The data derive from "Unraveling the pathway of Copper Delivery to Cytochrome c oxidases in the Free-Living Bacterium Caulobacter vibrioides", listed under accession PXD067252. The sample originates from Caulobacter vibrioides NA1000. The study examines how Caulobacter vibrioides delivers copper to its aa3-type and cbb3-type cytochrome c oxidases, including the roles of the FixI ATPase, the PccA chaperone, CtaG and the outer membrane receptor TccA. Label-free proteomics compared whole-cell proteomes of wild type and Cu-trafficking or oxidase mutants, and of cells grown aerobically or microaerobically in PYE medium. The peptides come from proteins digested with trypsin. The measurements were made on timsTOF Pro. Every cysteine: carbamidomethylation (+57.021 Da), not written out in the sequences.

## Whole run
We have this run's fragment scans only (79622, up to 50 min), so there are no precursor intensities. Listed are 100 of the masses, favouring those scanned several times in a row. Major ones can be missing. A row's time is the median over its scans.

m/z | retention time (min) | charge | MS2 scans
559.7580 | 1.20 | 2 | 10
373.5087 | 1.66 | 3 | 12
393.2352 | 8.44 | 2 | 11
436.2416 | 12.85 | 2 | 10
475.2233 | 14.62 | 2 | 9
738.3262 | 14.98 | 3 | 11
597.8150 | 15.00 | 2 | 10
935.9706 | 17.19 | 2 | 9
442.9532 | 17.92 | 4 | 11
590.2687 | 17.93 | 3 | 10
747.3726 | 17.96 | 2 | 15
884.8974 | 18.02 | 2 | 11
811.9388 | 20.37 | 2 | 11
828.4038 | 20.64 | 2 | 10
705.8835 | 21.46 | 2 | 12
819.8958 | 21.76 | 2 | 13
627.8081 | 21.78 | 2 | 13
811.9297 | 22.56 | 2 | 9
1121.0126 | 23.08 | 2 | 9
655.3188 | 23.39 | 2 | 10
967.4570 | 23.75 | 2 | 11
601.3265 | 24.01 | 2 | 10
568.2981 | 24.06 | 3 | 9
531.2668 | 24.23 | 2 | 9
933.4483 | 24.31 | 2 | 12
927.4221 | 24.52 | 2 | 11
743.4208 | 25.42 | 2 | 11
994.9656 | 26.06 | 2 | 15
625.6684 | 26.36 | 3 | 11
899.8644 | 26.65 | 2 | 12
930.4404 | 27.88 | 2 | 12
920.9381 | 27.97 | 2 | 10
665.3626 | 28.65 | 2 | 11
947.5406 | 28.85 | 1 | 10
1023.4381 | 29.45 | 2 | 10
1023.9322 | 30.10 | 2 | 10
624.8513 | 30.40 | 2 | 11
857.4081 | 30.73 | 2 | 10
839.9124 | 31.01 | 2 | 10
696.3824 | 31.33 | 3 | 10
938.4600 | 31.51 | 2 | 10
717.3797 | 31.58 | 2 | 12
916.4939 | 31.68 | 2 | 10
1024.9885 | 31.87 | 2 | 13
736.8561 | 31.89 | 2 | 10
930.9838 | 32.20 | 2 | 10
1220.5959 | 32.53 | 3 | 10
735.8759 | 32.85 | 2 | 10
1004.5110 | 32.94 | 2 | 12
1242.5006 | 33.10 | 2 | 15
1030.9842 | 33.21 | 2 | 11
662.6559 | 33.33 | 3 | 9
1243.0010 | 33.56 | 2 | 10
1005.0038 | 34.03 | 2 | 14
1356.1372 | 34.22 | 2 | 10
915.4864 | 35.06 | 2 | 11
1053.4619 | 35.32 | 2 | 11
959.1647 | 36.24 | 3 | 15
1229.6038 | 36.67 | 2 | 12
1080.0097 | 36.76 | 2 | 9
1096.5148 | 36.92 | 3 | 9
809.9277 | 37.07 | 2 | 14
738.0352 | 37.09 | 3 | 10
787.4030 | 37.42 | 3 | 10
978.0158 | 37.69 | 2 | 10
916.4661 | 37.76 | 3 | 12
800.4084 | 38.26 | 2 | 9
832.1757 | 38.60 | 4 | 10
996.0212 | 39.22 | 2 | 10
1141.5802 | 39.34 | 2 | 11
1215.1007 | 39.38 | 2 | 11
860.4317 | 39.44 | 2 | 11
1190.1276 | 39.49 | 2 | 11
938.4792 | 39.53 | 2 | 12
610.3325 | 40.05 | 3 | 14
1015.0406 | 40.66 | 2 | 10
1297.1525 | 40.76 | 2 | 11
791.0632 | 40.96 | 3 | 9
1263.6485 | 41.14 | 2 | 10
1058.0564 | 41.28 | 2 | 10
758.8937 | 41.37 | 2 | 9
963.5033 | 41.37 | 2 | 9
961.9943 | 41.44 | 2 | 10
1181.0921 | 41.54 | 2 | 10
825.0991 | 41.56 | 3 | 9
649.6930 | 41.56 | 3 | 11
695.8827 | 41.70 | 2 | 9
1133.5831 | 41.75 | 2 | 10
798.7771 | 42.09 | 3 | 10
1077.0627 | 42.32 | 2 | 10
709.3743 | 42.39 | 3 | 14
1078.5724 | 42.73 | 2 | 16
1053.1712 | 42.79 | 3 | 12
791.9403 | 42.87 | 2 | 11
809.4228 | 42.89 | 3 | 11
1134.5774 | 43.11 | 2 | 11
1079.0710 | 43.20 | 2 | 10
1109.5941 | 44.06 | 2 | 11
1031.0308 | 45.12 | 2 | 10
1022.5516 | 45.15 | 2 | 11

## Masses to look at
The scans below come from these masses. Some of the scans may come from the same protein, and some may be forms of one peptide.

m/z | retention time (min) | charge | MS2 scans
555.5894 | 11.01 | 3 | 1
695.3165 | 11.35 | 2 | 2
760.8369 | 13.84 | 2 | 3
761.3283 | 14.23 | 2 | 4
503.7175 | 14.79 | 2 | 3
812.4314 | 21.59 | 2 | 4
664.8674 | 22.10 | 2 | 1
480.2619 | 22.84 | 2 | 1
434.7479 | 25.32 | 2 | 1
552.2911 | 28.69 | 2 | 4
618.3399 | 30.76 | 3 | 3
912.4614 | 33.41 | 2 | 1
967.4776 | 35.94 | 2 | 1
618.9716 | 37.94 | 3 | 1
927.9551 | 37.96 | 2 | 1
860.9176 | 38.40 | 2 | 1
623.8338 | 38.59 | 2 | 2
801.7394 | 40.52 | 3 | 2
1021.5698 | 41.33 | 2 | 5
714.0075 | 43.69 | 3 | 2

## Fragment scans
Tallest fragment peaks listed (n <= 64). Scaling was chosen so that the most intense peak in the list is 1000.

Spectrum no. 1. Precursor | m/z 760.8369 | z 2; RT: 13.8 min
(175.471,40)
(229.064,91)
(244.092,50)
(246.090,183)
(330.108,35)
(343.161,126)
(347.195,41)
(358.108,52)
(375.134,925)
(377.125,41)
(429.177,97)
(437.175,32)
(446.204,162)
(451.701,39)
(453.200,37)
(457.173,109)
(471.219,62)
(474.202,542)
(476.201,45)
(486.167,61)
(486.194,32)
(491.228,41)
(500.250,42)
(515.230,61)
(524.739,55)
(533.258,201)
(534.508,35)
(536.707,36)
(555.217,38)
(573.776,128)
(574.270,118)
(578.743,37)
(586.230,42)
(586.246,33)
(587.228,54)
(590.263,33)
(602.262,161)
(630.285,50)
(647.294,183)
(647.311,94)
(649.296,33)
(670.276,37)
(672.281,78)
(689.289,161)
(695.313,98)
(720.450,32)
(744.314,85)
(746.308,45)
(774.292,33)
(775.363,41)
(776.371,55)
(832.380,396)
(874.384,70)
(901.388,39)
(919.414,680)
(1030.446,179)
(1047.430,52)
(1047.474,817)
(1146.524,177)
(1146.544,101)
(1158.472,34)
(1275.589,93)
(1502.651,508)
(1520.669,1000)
Matches:
1. MNEVQSGQNGEEAK, confident
Ions assigned: b2-NH3 = 229.06; NE internal = 244.09; b2 = 246.09; NEV internal = 343.16; y3 = 347.20; b3-NH3 = 358.11; b3 = 375.13; QNGE internal = 429.18; y9-NH3^2+ = 451.70; b4-NH3 = 457.17; NEVQ internal = 471.22; b4 = 474.20; y10-H2O^2+ = 515.23; y5 = 533.26; y11^2+ = 573.78; a5 = 574.27; b5 = 602.26; y6-NH3 = 630.29; y6 = 647.29; b6 = 689.29; y13^2+ = 695.31; b7 = 746.31; y7 = 775.36; y8 = 832.38; b8 = 874.38; y9-H2O = 901.39; y9 = 919.41; y10-NH3 = 1030.45; y10 = 1047.47; y11 = 1146.54; y12 = 1275.59; p = 1520.67

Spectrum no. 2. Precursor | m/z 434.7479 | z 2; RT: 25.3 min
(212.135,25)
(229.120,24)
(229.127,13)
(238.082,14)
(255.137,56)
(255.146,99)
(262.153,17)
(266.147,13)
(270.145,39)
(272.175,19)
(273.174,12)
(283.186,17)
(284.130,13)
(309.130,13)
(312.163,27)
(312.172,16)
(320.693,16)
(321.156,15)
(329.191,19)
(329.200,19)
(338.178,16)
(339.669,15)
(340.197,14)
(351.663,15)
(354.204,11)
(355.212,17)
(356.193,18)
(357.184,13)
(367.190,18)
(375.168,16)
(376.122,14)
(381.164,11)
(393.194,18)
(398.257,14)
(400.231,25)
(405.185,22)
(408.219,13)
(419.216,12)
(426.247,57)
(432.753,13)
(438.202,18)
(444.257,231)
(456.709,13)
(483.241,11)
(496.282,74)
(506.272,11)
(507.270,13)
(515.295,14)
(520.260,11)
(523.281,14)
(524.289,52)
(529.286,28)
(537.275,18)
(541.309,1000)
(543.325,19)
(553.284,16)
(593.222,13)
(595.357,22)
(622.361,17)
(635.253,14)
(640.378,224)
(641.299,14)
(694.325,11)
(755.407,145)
Matches:
1. LDVPATPR, confident
Ions assigned: b2 = 229.12; y2-NH3 = 255.15; y5-H2O^2+ = 262.15; PAT internal = 270.15; y2 = 272.18; y6^2+ = 320.69; y3-H2O = 355.21; y3-NH3 = 356.19; y4-H2O = 426.25; y4 = 444.26; b5 = 496.28; y5-NH3 = 524.29; y5 = 541.31; y6-H2O = 622.36; y6 = 640.38; y7 = 755.41

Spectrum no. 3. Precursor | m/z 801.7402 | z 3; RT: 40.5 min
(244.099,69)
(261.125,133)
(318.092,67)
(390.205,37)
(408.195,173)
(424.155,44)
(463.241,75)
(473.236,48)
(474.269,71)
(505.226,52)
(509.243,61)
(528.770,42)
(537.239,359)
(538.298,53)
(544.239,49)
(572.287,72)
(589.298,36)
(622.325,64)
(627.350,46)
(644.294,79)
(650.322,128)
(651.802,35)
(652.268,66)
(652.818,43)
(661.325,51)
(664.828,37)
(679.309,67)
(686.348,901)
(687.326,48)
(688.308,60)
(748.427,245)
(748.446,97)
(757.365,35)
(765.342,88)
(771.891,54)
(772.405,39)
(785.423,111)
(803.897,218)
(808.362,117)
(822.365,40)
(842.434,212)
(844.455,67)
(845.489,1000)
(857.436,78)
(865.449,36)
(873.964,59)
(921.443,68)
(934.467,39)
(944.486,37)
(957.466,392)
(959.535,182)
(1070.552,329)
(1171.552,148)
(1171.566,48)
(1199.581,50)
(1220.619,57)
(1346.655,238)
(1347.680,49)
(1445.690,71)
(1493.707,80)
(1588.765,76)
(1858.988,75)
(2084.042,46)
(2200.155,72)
Matches:
1. DSDLNLVREEMAANPPLVTYR, confident
Ions assigned: b3 = 318.09; y4 = 538.30; b11^2+ = 651.80; b12^2+ = 687.33; y6 = 748.43; b7 = 757.37; y7 = 845.49; y8 = 959.54; b10 = 1171.55; y16 = 1858.99

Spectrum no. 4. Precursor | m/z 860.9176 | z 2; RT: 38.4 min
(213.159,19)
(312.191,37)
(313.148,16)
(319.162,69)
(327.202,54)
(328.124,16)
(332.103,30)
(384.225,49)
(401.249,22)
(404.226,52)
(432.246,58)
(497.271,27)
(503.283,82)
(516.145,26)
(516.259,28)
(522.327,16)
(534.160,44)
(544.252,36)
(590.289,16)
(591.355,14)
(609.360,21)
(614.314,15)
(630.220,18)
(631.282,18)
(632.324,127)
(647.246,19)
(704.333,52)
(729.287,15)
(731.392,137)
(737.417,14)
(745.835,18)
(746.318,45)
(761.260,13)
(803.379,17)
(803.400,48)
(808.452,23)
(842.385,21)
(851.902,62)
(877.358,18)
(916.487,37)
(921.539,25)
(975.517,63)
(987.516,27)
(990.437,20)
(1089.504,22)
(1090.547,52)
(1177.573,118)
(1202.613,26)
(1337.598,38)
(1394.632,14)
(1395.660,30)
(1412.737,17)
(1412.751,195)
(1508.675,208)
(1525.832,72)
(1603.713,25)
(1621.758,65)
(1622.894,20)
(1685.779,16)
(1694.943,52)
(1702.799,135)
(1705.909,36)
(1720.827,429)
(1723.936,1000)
Matches:
1. VINGCSDLMVEALGDK, confident
Ions assigned: b2 = 213.16; y3 = 319.16; b3 = 327.20; NGC internal = 332.10; b4 = 384.23; y4 = 432.25; y5 = 503.28; a5 = 516.26; b5 = 544.25; y6-H2O = 614.31; b6 = 631.28; y6 = 632.32; b7-NH3 = 729.29; y7 = 731.39; y14-H2O^2+ = 745.84; b7 = 746.32; p-H2O^2+ = 851.90; y9 = 975.52; b9 = 990.44; b10 = 1089.50; y10 = 1090.55; y11 = 1177.57; y12 = 1337.60; y13 = 1394.63; y14 = 1508.68; y15 = 1621.76; p = 1720.83

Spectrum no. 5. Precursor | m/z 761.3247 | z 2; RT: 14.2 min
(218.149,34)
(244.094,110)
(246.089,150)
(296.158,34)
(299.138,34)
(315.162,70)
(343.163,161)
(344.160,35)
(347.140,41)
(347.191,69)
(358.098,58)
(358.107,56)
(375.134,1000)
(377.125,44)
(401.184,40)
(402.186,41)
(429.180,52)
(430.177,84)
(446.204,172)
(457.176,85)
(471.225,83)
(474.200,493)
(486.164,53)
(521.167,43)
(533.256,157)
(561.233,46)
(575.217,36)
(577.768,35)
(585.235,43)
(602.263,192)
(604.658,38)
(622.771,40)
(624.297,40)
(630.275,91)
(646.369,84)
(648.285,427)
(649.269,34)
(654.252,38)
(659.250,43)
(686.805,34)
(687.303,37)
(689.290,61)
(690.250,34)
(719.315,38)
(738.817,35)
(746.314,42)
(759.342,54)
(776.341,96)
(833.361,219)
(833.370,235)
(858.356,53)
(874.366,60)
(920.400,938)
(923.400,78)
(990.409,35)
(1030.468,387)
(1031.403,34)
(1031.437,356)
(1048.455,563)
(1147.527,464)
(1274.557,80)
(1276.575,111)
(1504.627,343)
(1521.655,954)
Compared with scan 1, the neutral mass is about 0.98 Da heavier. Shared peaks include that scan's b3, b4, b5, b6, b7, b8, y3 and y5. Moved by the same mass: scan 1's y6 to 648.29, y7 to 776.34, y8 to 833.36, y9 to 920.40, y10 to 1048.46.
Matches:
1. MNEVQSGQN[Deamidated]GEEAK, confident
Ions assigned: y2 = 218.15; NE internal = 244.09; b2 = 246.09; NEV internal = 343.16; a3 = 347.14; y3 = 347.19; b3-NH3 = 358.11; b3 = 375.13; a4 = 446.20; b4-NH3 = 457.18; b4 = 474.20; y5 = 533.26; b5-NH3 = 585.24; b5 = 602.26; y6-H2O = 630.28; y6 = 648.29; y13-H2O^2+ = 686.81; y13-NH3^2+ = 687.30; b6 = 689.29; b7 = 746.31; y7 = 776.34; y8 = 833.36; b8 = 874.37; y9 = 920.40; y10-NH3 = 1031.44; y10 = 1048.46; y11 = 1147.53; y12 = 1276.58; p = 1521.66

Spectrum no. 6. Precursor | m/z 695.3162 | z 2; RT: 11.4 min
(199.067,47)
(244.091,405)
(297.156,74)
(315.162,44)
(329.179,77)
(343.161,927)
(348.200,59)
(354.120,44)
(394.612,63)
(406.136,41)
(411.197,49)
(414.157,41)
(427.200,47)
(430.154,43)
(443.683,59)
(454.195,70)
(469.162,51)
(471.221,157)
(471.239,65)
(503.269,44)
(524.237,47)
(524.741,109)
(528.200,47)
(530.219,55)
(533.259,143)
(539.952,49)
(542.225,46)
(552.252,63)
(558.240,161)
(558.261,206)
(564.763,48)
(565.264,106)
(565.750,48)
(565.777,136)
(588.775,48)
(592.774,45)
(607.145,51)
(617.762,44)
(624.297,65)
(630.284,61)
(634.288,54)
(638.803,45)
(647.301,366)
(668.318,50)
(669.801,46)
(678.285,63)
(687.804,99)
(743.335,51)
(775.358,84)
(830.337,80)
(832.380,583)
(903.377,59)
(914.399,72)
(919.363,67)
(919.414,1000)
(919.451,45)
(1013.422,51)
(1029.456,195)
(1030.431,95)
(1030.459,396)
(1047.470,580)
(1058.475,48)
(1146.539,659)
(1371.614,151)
Compared with scan 1, the neutral mass is about 131.04 Da lighter. The peaks in common include that scan's y5, y6, y7, y8, y9, y10 and y11. Moved by the same mass: that scan's b3 to 244.09 (b2 here), b4 to 343.16 (b3 here), b5 to 471.22 (b4 here), b8 to 743.34 (b7 here).
Matches:
1. NEVQSGQNGEEAK, confident
Ions assigned: b2 = 244.09; a3 = 315.16; y3-H2O = 329.18; b3 = 343.16; NGEE internal = 430.15; b4-NH3 = 454.20; b4 = 471.22; y10^2+ = 524.24; y5 = 533.26; y11-H2O^2+ = 564.76; y11-NH3^2+ = 565.26; y6 = 647.30; b7 = 743.34; y7 = 775.36; y8 = 832.38; b9 = 914.40; y9 = 919.41; y10-H2O = 1029.46; y10 = 1047.47; y11 = 1146.54

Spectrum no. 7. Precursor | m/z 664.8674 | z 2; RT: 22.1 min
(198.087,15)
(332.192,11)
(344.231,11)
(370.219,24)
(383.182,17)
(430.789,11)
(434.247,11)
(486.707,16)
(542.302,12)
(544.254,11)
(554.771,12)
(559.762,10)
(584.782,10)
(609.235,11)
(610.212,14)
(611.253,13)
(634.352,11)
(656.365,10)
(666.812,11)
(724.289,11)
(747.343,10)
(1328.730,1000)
Matches:
1. VGGRAEAVELTAR, tentative
Ions assigned: b4 = 370.22; b11^2+ = 542.30; p-NH3^2+ = 656.37; p = 1328.73

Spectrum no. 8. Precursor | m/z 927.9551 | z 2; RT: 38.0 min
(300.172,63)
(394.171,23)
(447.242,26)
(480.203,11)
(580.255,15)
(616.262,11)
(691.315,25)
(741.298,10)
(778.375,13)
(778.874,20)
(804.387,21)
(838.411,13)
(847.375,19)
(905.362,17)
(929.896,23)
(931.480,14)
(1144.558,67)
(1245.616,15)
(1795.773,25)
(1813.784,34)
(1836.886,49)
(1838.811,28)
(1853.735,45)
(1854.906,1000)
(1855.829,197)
Matches:
1. LWFYTPDKLSQEDGR, fairly confident
Ions assigned: b2 = 300.17; b3 = 447.24; y13^2+ = 778.38; y13^2+ isotope = 778.87; y7 = 804.39; y10 = 1144.56; y11 = 1245.62; p = 1854.91

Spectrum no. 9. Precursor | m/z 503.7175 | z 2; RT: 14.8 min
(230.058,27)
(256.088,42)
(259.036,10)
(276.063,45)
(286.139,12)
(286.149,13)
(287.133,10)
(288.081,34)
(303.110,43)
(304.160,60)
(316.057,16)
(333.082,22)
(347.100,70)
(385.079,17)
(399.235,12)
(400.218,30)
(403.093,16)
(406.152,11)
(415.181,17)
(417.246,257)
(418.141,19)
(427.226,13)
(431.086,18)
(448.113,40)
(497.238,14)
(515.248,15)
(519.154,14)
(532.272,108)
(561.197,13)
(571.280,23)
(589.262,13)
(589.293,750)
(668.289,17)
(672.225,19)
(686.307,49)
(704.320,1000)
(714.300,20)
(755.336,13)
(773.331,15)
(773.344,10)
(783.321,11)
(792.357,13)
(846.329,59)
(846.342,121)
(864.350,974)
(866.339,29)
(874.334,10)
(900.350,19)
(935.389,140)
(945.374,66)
Matches:
1. AACDGDLER, confident
Ions assigned: CD internal = 276.06; GDL internal = 286.14; y2-H2O = 286.15; y2-NH3 = 287.13; DGD internal = 288.08; b3 = 303.11; y2 = 304.16; ACD internal = 347.10; y3-H2O = 399.24; y3-NH3 = 400.22; GDLE internal = 415.18; y3 = 417.25; b4 = 418.14; CDGD internal = 448.11; y4-NH3 = 515.25; y4 = 532.27; y5-H2O = 571.28; y5 = 589.29; y6-H2O = 686.31; y6 = 704.32; y7-H2O = 846.34; y7 = 864.35; y8 = 935.39

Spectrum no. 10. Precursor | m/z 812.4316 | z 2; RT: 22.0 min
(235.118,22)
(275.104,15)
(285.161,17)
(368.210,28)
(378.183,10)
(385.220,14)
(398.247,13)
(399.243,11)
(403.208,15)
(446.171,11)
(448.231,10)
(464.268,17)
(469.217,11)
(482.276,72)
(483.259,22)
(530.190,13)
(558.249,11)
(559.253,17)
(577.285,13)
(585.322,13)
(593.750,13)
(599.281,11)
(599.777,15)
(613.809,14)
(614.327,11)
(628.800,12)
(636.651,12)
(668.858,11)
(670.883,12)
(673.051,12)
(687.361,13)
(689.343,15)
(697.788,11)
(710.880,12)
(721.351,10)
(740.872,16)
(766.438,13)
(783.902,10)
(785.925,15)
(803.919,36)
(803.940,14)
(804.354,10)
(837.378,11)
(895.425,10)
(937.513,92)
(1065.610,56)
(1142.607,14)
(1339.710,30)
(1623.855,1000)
Matches:
1. VQGIKLYM[Oxidation]DGALGSR, tentative
Ions assigned: b3 = 285.16; b4 = 398.25; y11^2+ = 613.81; p-NH3^2+ = 803.92; y8-H2O = 804.35; y12 = 1339.71; p = 1623.86

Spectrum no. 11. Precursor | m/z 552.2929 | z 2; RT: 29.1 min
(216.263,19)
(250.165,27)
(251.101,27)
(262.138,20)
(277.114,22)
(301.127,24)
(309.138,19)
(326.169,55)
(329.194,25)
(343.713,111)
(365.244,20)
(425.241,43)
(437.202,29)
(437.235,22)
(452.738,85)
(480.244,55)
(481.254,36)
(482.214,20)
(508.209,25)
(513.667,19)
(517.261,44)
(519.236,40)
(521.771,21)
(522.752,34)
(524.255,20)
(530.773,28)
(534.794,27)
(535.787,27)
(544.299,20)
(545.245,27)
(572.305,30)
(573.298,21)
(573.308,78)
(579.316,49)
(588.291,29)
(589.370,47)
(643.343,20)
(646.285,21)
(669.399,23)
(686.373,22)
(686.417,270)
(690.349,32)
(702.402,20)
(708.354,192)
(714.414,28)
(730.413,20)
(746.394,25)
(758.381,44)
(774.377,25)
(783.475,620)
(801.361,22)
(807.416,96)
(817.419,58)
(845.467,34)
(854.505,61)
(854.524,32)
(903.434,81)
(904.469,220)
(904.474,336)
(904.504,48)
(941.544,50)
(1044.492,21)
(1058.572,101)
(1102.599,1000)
Matches:
1. AQPVEVFADK, confident
Ions assigned: y2 = 262.14; y8^2+ = 452.74; y4 = 480.24; y5 = 579.32; y6-H2O = 690.35; y6 = 708.35; y7 = 807.42; y8 = 904.47

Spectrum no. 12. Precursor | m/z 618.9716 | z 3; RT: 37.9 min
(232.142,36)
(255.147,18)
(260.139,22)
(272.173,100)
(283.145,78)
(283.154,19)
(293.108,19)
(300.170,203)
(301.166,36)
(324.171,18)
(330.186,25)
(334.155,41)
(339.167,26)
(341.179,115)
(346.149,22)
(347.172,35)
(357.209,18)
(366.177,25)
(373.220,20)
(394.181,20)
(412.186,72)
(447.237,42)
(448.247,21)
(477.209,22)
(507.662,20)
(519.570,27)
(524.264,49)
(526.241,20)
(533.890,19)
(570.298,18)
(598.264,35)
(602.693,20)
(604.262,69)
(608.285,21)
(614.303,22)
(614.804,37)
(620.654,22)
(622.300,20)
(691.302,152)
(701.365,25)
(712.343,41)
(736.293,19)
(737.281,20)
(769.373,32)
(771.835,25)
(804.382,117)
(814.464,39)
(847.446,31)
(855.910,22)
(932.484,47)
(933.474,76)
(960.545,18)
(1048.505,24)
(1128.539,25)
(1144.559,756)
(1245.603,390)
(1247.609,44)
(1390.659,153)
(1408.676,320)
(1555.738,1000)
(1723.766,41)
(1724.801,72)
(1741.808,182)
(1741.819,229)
The same neutral mass as scan 8, at another charge and at about the same time. Shared peaks include scan 8's b2, b3, y7, y10 and y11.
Matches:
1. LWFYTPDKLSQEDGR, confident
Ions assigned: y2 = 232.14; a2 = 272.17; b2 = 300.17; WF internal = 334.16; PDK internal = 341.18; y6^2+ = 346.15; y3 = 347.17; y7-NH3^2+ = 394.18; FYT internal = 412.19; b3 = 447.24; y9^2+ = 524.26; WFYT internal = 598.26; y5 = 604.26; y11-H2O^2+ = 614.30; y11-NH3^2+ = 614.80; y6 = 691.30; y13-H2O^2+ = 769.37; y7 = 804.38; y8 = 932.48; y10 = 1144.56; y11 = 1245.60; y12-H2O = 1390.66; y12 = 1408.68; y13 = 1555.74; y14-NH3 = 1724.80; y14 = 1741.82

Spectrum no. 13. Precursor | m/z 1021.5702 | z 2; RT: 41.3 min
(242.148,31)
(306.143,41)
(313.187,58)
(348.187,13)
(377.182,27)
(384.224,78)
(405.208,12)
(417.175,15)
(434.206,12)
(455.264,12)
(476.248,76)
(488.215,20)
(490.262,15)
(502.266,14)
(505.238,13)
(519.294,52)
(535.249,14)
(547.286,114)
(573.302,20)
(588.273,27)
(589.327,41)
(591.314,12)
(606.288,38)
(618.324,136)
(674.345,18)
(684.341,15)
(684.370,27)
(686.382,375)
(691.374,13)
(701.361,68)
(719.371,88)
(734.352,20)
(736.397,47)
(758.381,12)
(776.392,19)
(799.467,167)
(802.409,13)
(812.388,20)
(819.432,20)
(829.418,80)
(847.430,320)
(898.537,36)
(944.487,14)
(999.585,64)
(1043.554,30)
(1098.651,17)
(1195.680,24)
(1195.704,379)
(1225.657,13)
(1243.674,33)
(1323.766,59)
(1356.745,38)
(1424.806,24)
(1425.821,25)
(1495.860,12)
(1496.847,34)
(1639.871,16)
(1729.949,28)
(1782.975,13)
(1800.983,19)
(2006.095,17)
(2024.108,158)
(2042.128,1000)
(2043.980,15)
Matches:
1. LQAAYATQPVTVLPISVDR, confident
Ions assigned: b2 = 242.15; AAY internal = 306.14; b3 = 313.19; AAYA internal = 377.18; b4 = 384.22; QAAY internal = 434.21; y4 = 476.25; a5 = 519.29; b5 = 547.29; y5 = 589.33; b6 = 618.32; y6 = 686.38; a7 = 691.37; b7-H2O = 701.36; b7 = 719.37; y7 = 799.47; a8 = 819.43; b8-H2O = 829.42; b8 = 847.43; y8 = 898.54; b9 = 944.49; y9 = 999.59; b10 = 1043.55; y10 = 1098.65; y11 = 1195.70; b12-H2O = 1225.66; b12 = 1243.67; y12 = 1323.77; b13 = 1356.75; y13 = 1424.81; y13 isotope = 1425.82; y14 = 1495.86; y16 = 1729.95; y17-H2O = 1782.98; y17 = 1800.98; p = 2042.13

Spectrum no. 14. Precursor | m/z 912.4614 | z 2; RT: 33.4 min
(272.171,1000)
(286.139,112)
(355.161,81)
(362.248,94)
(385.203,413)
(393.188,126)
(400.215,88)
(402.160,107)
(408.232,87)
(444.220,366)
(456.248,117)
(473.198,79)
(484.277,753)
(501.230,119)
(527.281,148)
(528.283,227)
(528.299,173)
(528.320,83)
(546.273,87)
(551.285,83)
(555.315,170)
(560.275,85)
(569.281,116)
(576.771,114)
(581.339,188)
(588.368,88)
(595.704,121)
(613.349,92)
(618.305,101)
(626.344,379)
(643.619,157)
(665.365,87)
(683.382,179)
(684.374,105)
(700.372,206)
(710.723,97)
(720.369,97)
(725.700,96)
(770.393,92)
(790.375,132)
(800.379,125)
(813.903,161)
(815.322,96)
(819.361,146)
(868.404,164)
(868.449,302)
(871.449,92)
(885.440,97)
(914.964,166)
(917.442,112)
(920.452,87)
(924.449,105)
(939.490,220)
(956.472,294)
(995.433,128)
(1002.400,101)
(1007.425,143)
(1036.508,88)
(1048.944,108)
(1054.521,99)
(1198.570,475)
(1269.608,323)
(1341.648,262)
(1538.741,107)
Matches:
1. ADVVVAAGSDAPVEVGDPR, confident
Ions assigned: y2 = 272.17; b3 = 286.14; b4 = 385.20; y4 = 444.22; b5 = 484.28; b6 = 555.32; b7 = 626.34; b8-H2O = 665.37; b8 = 683.38; y15^2+ = 720.37; b9 = 770.39; y8 = 868.45; b10 = 885.44; y9 = 939.49; b11 = 956.47; y10-H2O = 1036.51; y10 = 1054.52; y12 = 1198.57; y13 = 1269.61

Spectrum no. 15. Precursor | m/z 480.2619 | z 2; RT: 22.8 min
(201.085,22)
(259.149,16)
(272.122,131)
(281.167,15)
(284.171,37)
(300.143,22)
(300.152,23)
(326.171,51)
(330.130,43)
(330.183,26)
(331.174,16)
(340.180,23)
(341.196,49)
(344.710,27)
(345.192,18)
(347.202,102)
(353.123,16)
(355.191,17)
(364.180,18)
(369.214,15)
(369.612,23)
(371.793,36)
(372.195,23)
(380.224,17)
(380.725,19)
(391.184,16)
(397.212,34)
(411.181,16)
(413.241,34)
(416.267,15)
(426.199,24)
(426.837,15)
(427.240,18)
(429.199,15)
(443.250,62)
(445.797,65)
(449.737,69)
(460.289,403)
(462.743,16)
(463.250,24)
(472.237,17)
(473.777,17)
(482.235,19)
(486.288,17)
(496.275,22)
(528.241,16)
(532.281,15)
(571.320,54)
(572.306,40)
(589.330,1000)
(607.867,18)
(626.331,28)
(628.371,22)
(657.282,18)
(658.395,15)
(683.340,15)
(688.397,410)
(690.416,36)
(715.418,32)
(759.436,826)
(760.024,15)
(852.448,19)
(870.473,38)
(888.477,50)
Matches:
1. AEAVELTAR, confident
Ions assigned: b2 = 201.09; b3 = 272.12; y3-NH3 = 330.18; y3 = 347.20; y7^2+ = 380.22; AVEL internal = 413.24; EAVE internal = 429.20; VELT internal = 443.25; y4 = 460.29; y5-H2O = 571.32; y5-NH3 = 572.31; y5 = 589.33; y6 = 688.40; y7 = 759.44; y8-H2O = 870.47; y8 = 888.48

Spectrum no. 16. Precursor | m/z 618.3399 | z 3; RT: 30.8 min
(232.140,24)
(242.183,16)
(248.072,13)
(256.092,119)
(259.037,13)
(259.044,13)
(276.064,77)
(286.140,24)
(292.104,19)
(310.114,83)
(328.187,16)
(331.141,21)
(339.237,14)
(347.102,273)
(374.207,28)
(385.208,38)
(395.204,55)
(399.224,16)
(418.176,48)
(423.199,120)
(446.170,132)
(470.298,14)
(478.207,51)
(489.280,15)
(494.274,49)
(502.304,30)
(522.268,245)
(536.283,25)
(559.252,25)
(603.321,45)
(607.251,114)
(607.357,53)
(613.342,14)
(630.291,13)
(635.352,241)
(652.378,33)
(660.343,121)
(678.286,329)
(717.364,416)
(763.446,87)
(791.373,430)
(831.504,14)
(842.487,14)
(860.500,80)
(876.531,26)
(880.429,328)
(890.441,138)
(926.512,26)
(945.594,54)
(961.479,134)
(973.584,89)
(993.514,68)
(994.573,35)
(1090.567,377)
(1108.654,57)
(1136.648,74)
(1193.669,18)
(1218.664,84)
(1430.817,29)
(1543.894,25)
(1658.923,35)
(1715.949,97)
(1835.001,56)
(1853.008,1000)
Matches:
1. HGDIVLKPLYGGGGSGVAR, confident
Ions assigned: GDI internal = 286.14; b3-H2O = 292.10; b3 = 310.11; DIV internal = 328.19; LKP internal = 339.24; PLY internal = 374.21; GDIV internal = 385.21; a4 = 395.20; b4 = 423.20; y5 = 489.28; a5 = 494.27; KPLY internal = 502.30; b5 = 522.27; y7 = 603.32; a6 = 607.36; b6 = 635.35; y8 = 660.34; y9 = 717.36; b7 = 763.45; b8-H2O = 842.49; b8 = 860.50; y10 = 880.43; a9 = 945.59; b9 = 973.58; y11 = 993.51; y12 = 1090.57; a10 = 1108.65; b10 = 1136.65; b11 = 1193.67; y13 = 1218.66; y15 = 1430.82; y16 = 1543.89; y17 = 1658.92; y18 = 1715.95; p = 1853.01
Apparently also in the isolation window: DCAVIAEMDGR (2+), giving y2 = 232.14; b2 = 276.06; b3 = 347.10; b4 = 446.17; y4 = 478.21; b5 = 559.25; y5 = 607.25; b6 = 630.29; y6 = 678.29; y7 = 791.37; y8 = 890.44; y9 = 961.48

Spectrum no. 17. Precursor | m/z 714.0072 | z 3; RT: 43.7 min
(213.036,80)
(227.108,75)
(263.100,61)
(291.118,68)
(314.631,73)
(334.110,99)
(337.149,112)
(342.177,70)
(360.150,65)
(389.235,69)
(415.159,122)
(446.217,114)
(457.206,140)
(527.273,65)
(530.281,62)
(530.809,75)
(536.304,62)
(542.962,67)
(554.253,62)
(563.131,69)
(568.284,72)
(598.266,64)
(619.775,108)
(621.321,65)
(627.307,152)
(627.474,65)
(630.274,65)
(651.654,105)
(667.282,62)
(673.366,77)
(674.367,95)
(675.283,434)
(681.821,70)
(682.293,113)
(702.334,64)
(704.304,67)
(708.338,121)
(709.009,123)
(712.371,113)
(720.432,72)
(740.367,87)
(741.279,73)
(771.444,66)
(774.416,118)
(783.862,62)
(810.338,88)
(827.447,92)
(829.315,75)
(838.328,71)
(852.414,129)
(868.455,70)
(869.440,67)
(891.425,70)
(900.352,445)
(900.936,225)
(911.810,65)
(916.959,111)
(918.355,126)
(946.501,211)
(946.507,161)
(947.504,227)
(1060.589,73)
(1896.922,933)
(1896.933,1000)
Matches:
1. QDPPFDM[Oxidation]AYITATHFLEK, fairly confident
Ions assigned: y3 = 389.24; DPPF internal = 457.21; y4 = 536.30; y5 = 673.37; PPFDM[Oxidation]A internal = 675.28; b6-H2O = 682.29; p-NH3^3+ = 708.34; y6 = 774.42; y7-H2O = 827.45; b7-H2O = 829.32; y15-H2O^2+ = 891.43; b8-H2O = 900.35; b8 = 918.36; y8 = 946.50; y8 isotope = 947.50; y16 = 1896.92

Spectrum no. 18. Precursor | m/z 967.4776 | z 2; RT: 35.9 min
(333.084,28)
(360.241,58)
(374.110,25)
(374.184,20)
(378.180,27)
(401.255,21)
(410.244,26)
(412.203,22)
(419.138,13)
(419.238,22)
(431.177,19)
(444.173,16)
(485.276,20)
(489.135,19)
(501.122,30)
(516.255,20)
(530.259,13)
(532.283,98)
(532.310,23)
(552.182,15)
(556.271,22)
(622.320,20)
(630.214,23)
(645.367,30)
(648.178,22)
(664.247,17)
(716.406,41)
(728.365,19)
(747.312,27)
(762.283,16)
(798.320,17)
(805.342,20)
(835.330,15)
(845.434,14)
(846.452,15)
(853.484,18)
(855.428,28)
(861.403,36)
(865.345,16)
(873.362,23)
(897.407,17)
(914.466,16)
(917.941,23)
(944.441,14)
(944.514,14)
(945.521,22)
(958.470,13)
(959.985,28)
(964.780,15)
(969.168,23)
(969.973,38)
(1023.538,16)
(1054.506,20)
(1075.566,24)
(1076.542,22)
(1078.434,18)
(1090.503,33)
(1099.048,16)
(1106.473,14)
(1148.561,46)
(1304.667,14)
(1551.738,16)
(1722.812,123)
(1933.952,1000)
Compared with scan 4, this peptide measures about 213.12 Da heavier. Shifted by that mass: scan 4's y3 to 532.28 (y5 here), y4 to 645.37 (y6 here), y5 to 716.41 (y7 here), y6 to 845.43 (y8 here), y7 to 944.51 (y9 here).
Matches:
1. VINGCSDLMVEALGDKGR, fairly confident
Ions assigned: y3 = 360.24; y5 = 532.28; y6 = 645.37; y7 = 716.41; y8 = 845.43; y16^2+ = 861.40; y17^2+ = 917.94; y9 = 944.51; p-H2O^2+ = 958.47; y10 = 1075.57; p = 1933.95

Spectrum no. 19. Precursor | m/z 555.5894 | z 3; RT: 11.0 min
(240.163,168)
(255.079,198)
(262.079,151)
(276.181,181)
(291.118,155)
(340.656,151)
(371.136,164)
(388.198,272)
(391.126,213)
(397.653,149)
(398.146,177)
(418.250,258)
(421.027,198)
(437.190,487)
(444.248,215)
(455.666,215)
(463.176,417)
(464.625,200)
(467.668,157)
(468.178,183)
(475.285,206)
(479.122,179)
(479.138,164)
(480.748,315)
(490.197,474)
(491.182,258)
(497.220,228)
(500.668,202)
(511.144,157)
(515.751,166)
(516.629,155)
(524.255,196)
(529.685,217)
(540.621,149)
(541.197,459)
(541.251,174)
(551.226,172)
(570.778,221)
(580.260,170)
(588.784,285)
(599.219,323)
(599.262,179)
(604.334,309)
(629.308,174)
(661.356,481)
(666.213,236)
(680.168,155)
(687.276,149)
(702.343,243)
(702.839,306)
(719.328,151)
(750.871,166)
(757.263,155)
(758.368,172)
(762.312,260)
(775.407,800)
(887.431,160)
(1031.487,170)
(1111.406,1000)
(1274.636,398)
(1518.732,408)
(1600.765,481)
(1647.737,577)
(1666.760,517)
Matches:
1. M[Oxidation]NEVQSGQNGEEAKK, confident
Ions assigned: y7^2+ = 388.20; b3 = 391.13; y4 = 475.29; y9^2+ = 480.75; b4 = 490.20; y10-NH3^2+ = 515.75; y10^2+ = 524.26; y5 = 604.33; y12-NH3^2+ = 629.31; y6 = 661.36; b6-H2O = 687.28; y13^2+ = 702.34; y13^2+ isotope = 702.84; y7-NH3 = 758.37; b7 = 762.31; y7 = 775.41; y12 = 1274.64

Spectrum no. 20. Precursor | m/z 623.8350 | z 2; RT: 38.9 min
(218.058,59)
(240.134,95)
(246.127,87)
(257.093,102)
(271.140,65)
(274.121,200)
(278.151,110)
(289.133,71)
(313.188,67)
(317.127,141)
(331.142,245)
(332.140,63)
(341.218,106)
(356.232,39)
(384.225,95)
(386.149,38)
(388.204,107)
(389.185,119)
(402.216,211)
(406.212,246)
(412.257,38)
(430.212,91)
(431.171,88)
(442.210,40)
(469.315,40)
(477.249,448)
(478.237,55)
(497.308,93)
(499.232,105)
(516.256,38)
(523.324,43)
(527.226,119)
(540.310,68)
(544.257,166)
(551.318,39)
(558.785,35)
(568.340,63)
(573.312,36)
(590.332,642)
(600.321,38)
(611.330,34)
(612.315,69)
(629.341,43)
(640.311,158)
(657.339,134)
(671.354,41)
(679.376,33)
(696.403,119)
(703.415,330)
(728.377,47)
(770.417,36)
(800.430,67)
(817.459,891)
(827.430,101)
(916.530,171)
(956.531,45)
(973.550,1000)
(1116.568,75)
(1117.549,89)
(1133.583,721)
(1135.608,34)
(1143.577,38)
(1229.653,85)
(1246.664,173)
Matches:
1. LCGVNLLAQMK, confident
Ions assigned: CG internal = 218.06; a2 = 246.13; GVN internal = 271.14; b2 = 274.12; y2 = 278.15; LAQ internal = 313.19; CGV internal = 317.13; b3 = 331.14; NLL internal = 341.22; GVNL internal = 384.23; y3-H2O = 388.20; y3-NH3 = 389.19; a4 = 402.22; y3 = 406.21; NLLA internal = 412.26; b4 = 430.21; CGVN internal = 431.17; y4 = 477.25; a5 = 516.26; b5-NH3 = 527.23; b5 = 544.26; y10-NH3^2+ = 558.79; y5-NH3 = 573.31; y5 = 590.33; a6 = 629.34; b6-NH3 = 640.31; b6 = 657.34; y6 = 703.42; b7 = 770.42; y7-NH3 = 800.43; y7 = 817.46; y8 = 916.53; y9-NH3 = 956.53; y9 = 973.55; y10-NH3 = 1116.57; y10 = 1133.58; p = 1246.66

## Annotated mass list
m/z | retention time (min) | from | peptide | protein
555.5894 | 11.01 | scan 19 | M[Oxidation]NEVQSGQNGEEAKK | Thiol:disulfide interchange protein tlpA (A0A0H3CAB2)
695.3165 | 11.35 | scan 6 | NEVQSGQNGEEAK | Thiol:disulfide interchange protein tlpA (A0A0H3CAB2)
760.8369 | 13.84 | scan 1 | MNEVQSGQNGEEAK | Thiol:disulfide interchange protein tlpA (A0A0H3CAB2)
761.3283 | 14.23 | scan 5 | MNEVQSGQN[Deamidated]GEEAK | Thiol:disulfide interchange protein tlpA (A0A0H3CAB2)
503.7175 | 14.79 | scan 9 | AACDGDLER | Endoribonuclease L-PSP (A0A0H3CA66)
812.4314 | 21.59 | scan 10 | VQGIKLYM[Oxidation]DGALGSR (uncertain) | Metal-dependent hydrolase (A0A0H3C7L1), if the peptide is right
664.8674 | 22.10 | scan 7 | VGGRAEAVELTAR (uncertain) | gshB, if the peptide is right
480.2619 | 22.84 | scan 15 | AEAVELTAR | gshB
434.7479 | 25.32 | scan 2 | LDVPATPR | Thiol:disulfide interchange protein tlpA (A0A0H3CAB2)
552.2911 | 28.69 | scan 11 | AQPVEVFADK | gshB
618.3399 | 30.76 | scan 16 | HGDIVLKPLYGGGGSGVAR | gshB
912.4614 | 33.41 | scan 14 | ADVVVAAGSDAPVEVGDPR | Metal-dependent hydrolase (A0A0H3C7L1)
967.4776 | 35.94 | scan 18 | VINGCSDLMVEALGDKGR | Endoribonuclease L-PSP (A0A0H3CA66)
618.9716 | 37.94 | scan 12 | LWFYTPDKLSQEDGR | gshB
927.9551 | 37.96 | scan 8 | LWFYTPDKLSQEDGR | gshB
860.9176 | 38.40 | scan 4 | VINGCSDLMVEALGDK | Endoribonuclease L-PSP (A0A0H3CA66)
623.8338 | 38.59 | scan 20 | LCGVNLLAQMK | Endoribonuclease L-PSP (A0A0H3CA66)
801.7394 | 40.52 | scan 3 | DSDLNLVREEMAANPPLVTYR | Thiol:disulfide interchange protein tlpA (A0A0H3CAB2)
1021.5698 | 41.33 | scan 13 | LQAAYATQPVTVLPISVDR | Thiol:disulfide interchange protein tlpA (A0A0H3CAB2)
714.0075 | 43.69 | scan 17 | QDPPFDM[Oxidation]AYITATHFLEK | gshB

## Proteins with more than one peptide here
- Scans 1, 2, 3, 5, 6, 13 and 19: 6 peptides of Thiol:disulfide interchange protein tlpA (CCNA_02293, A0A0H3CAB2). These scans cover residues 1-15, 62-69 and 116-155 of its 210 residues.
- Scans 4, 9, 18 and 20: 4 peptides of Endoribonuclease L-PSP (CCNA_02241, A0A0H3CA66). These scans cover residues 70-89 and 112-129 of its 155 residues.
- Scans 8, 11, 12, 15, 16 and 17: 5 peptides of Glutathione synthetase (gshB, Q9ABS9). These scans cover residues 36-50, 55-64, 89-106, 155-173 and 242-250 of its 317 residues. Scan 7 may belong here too.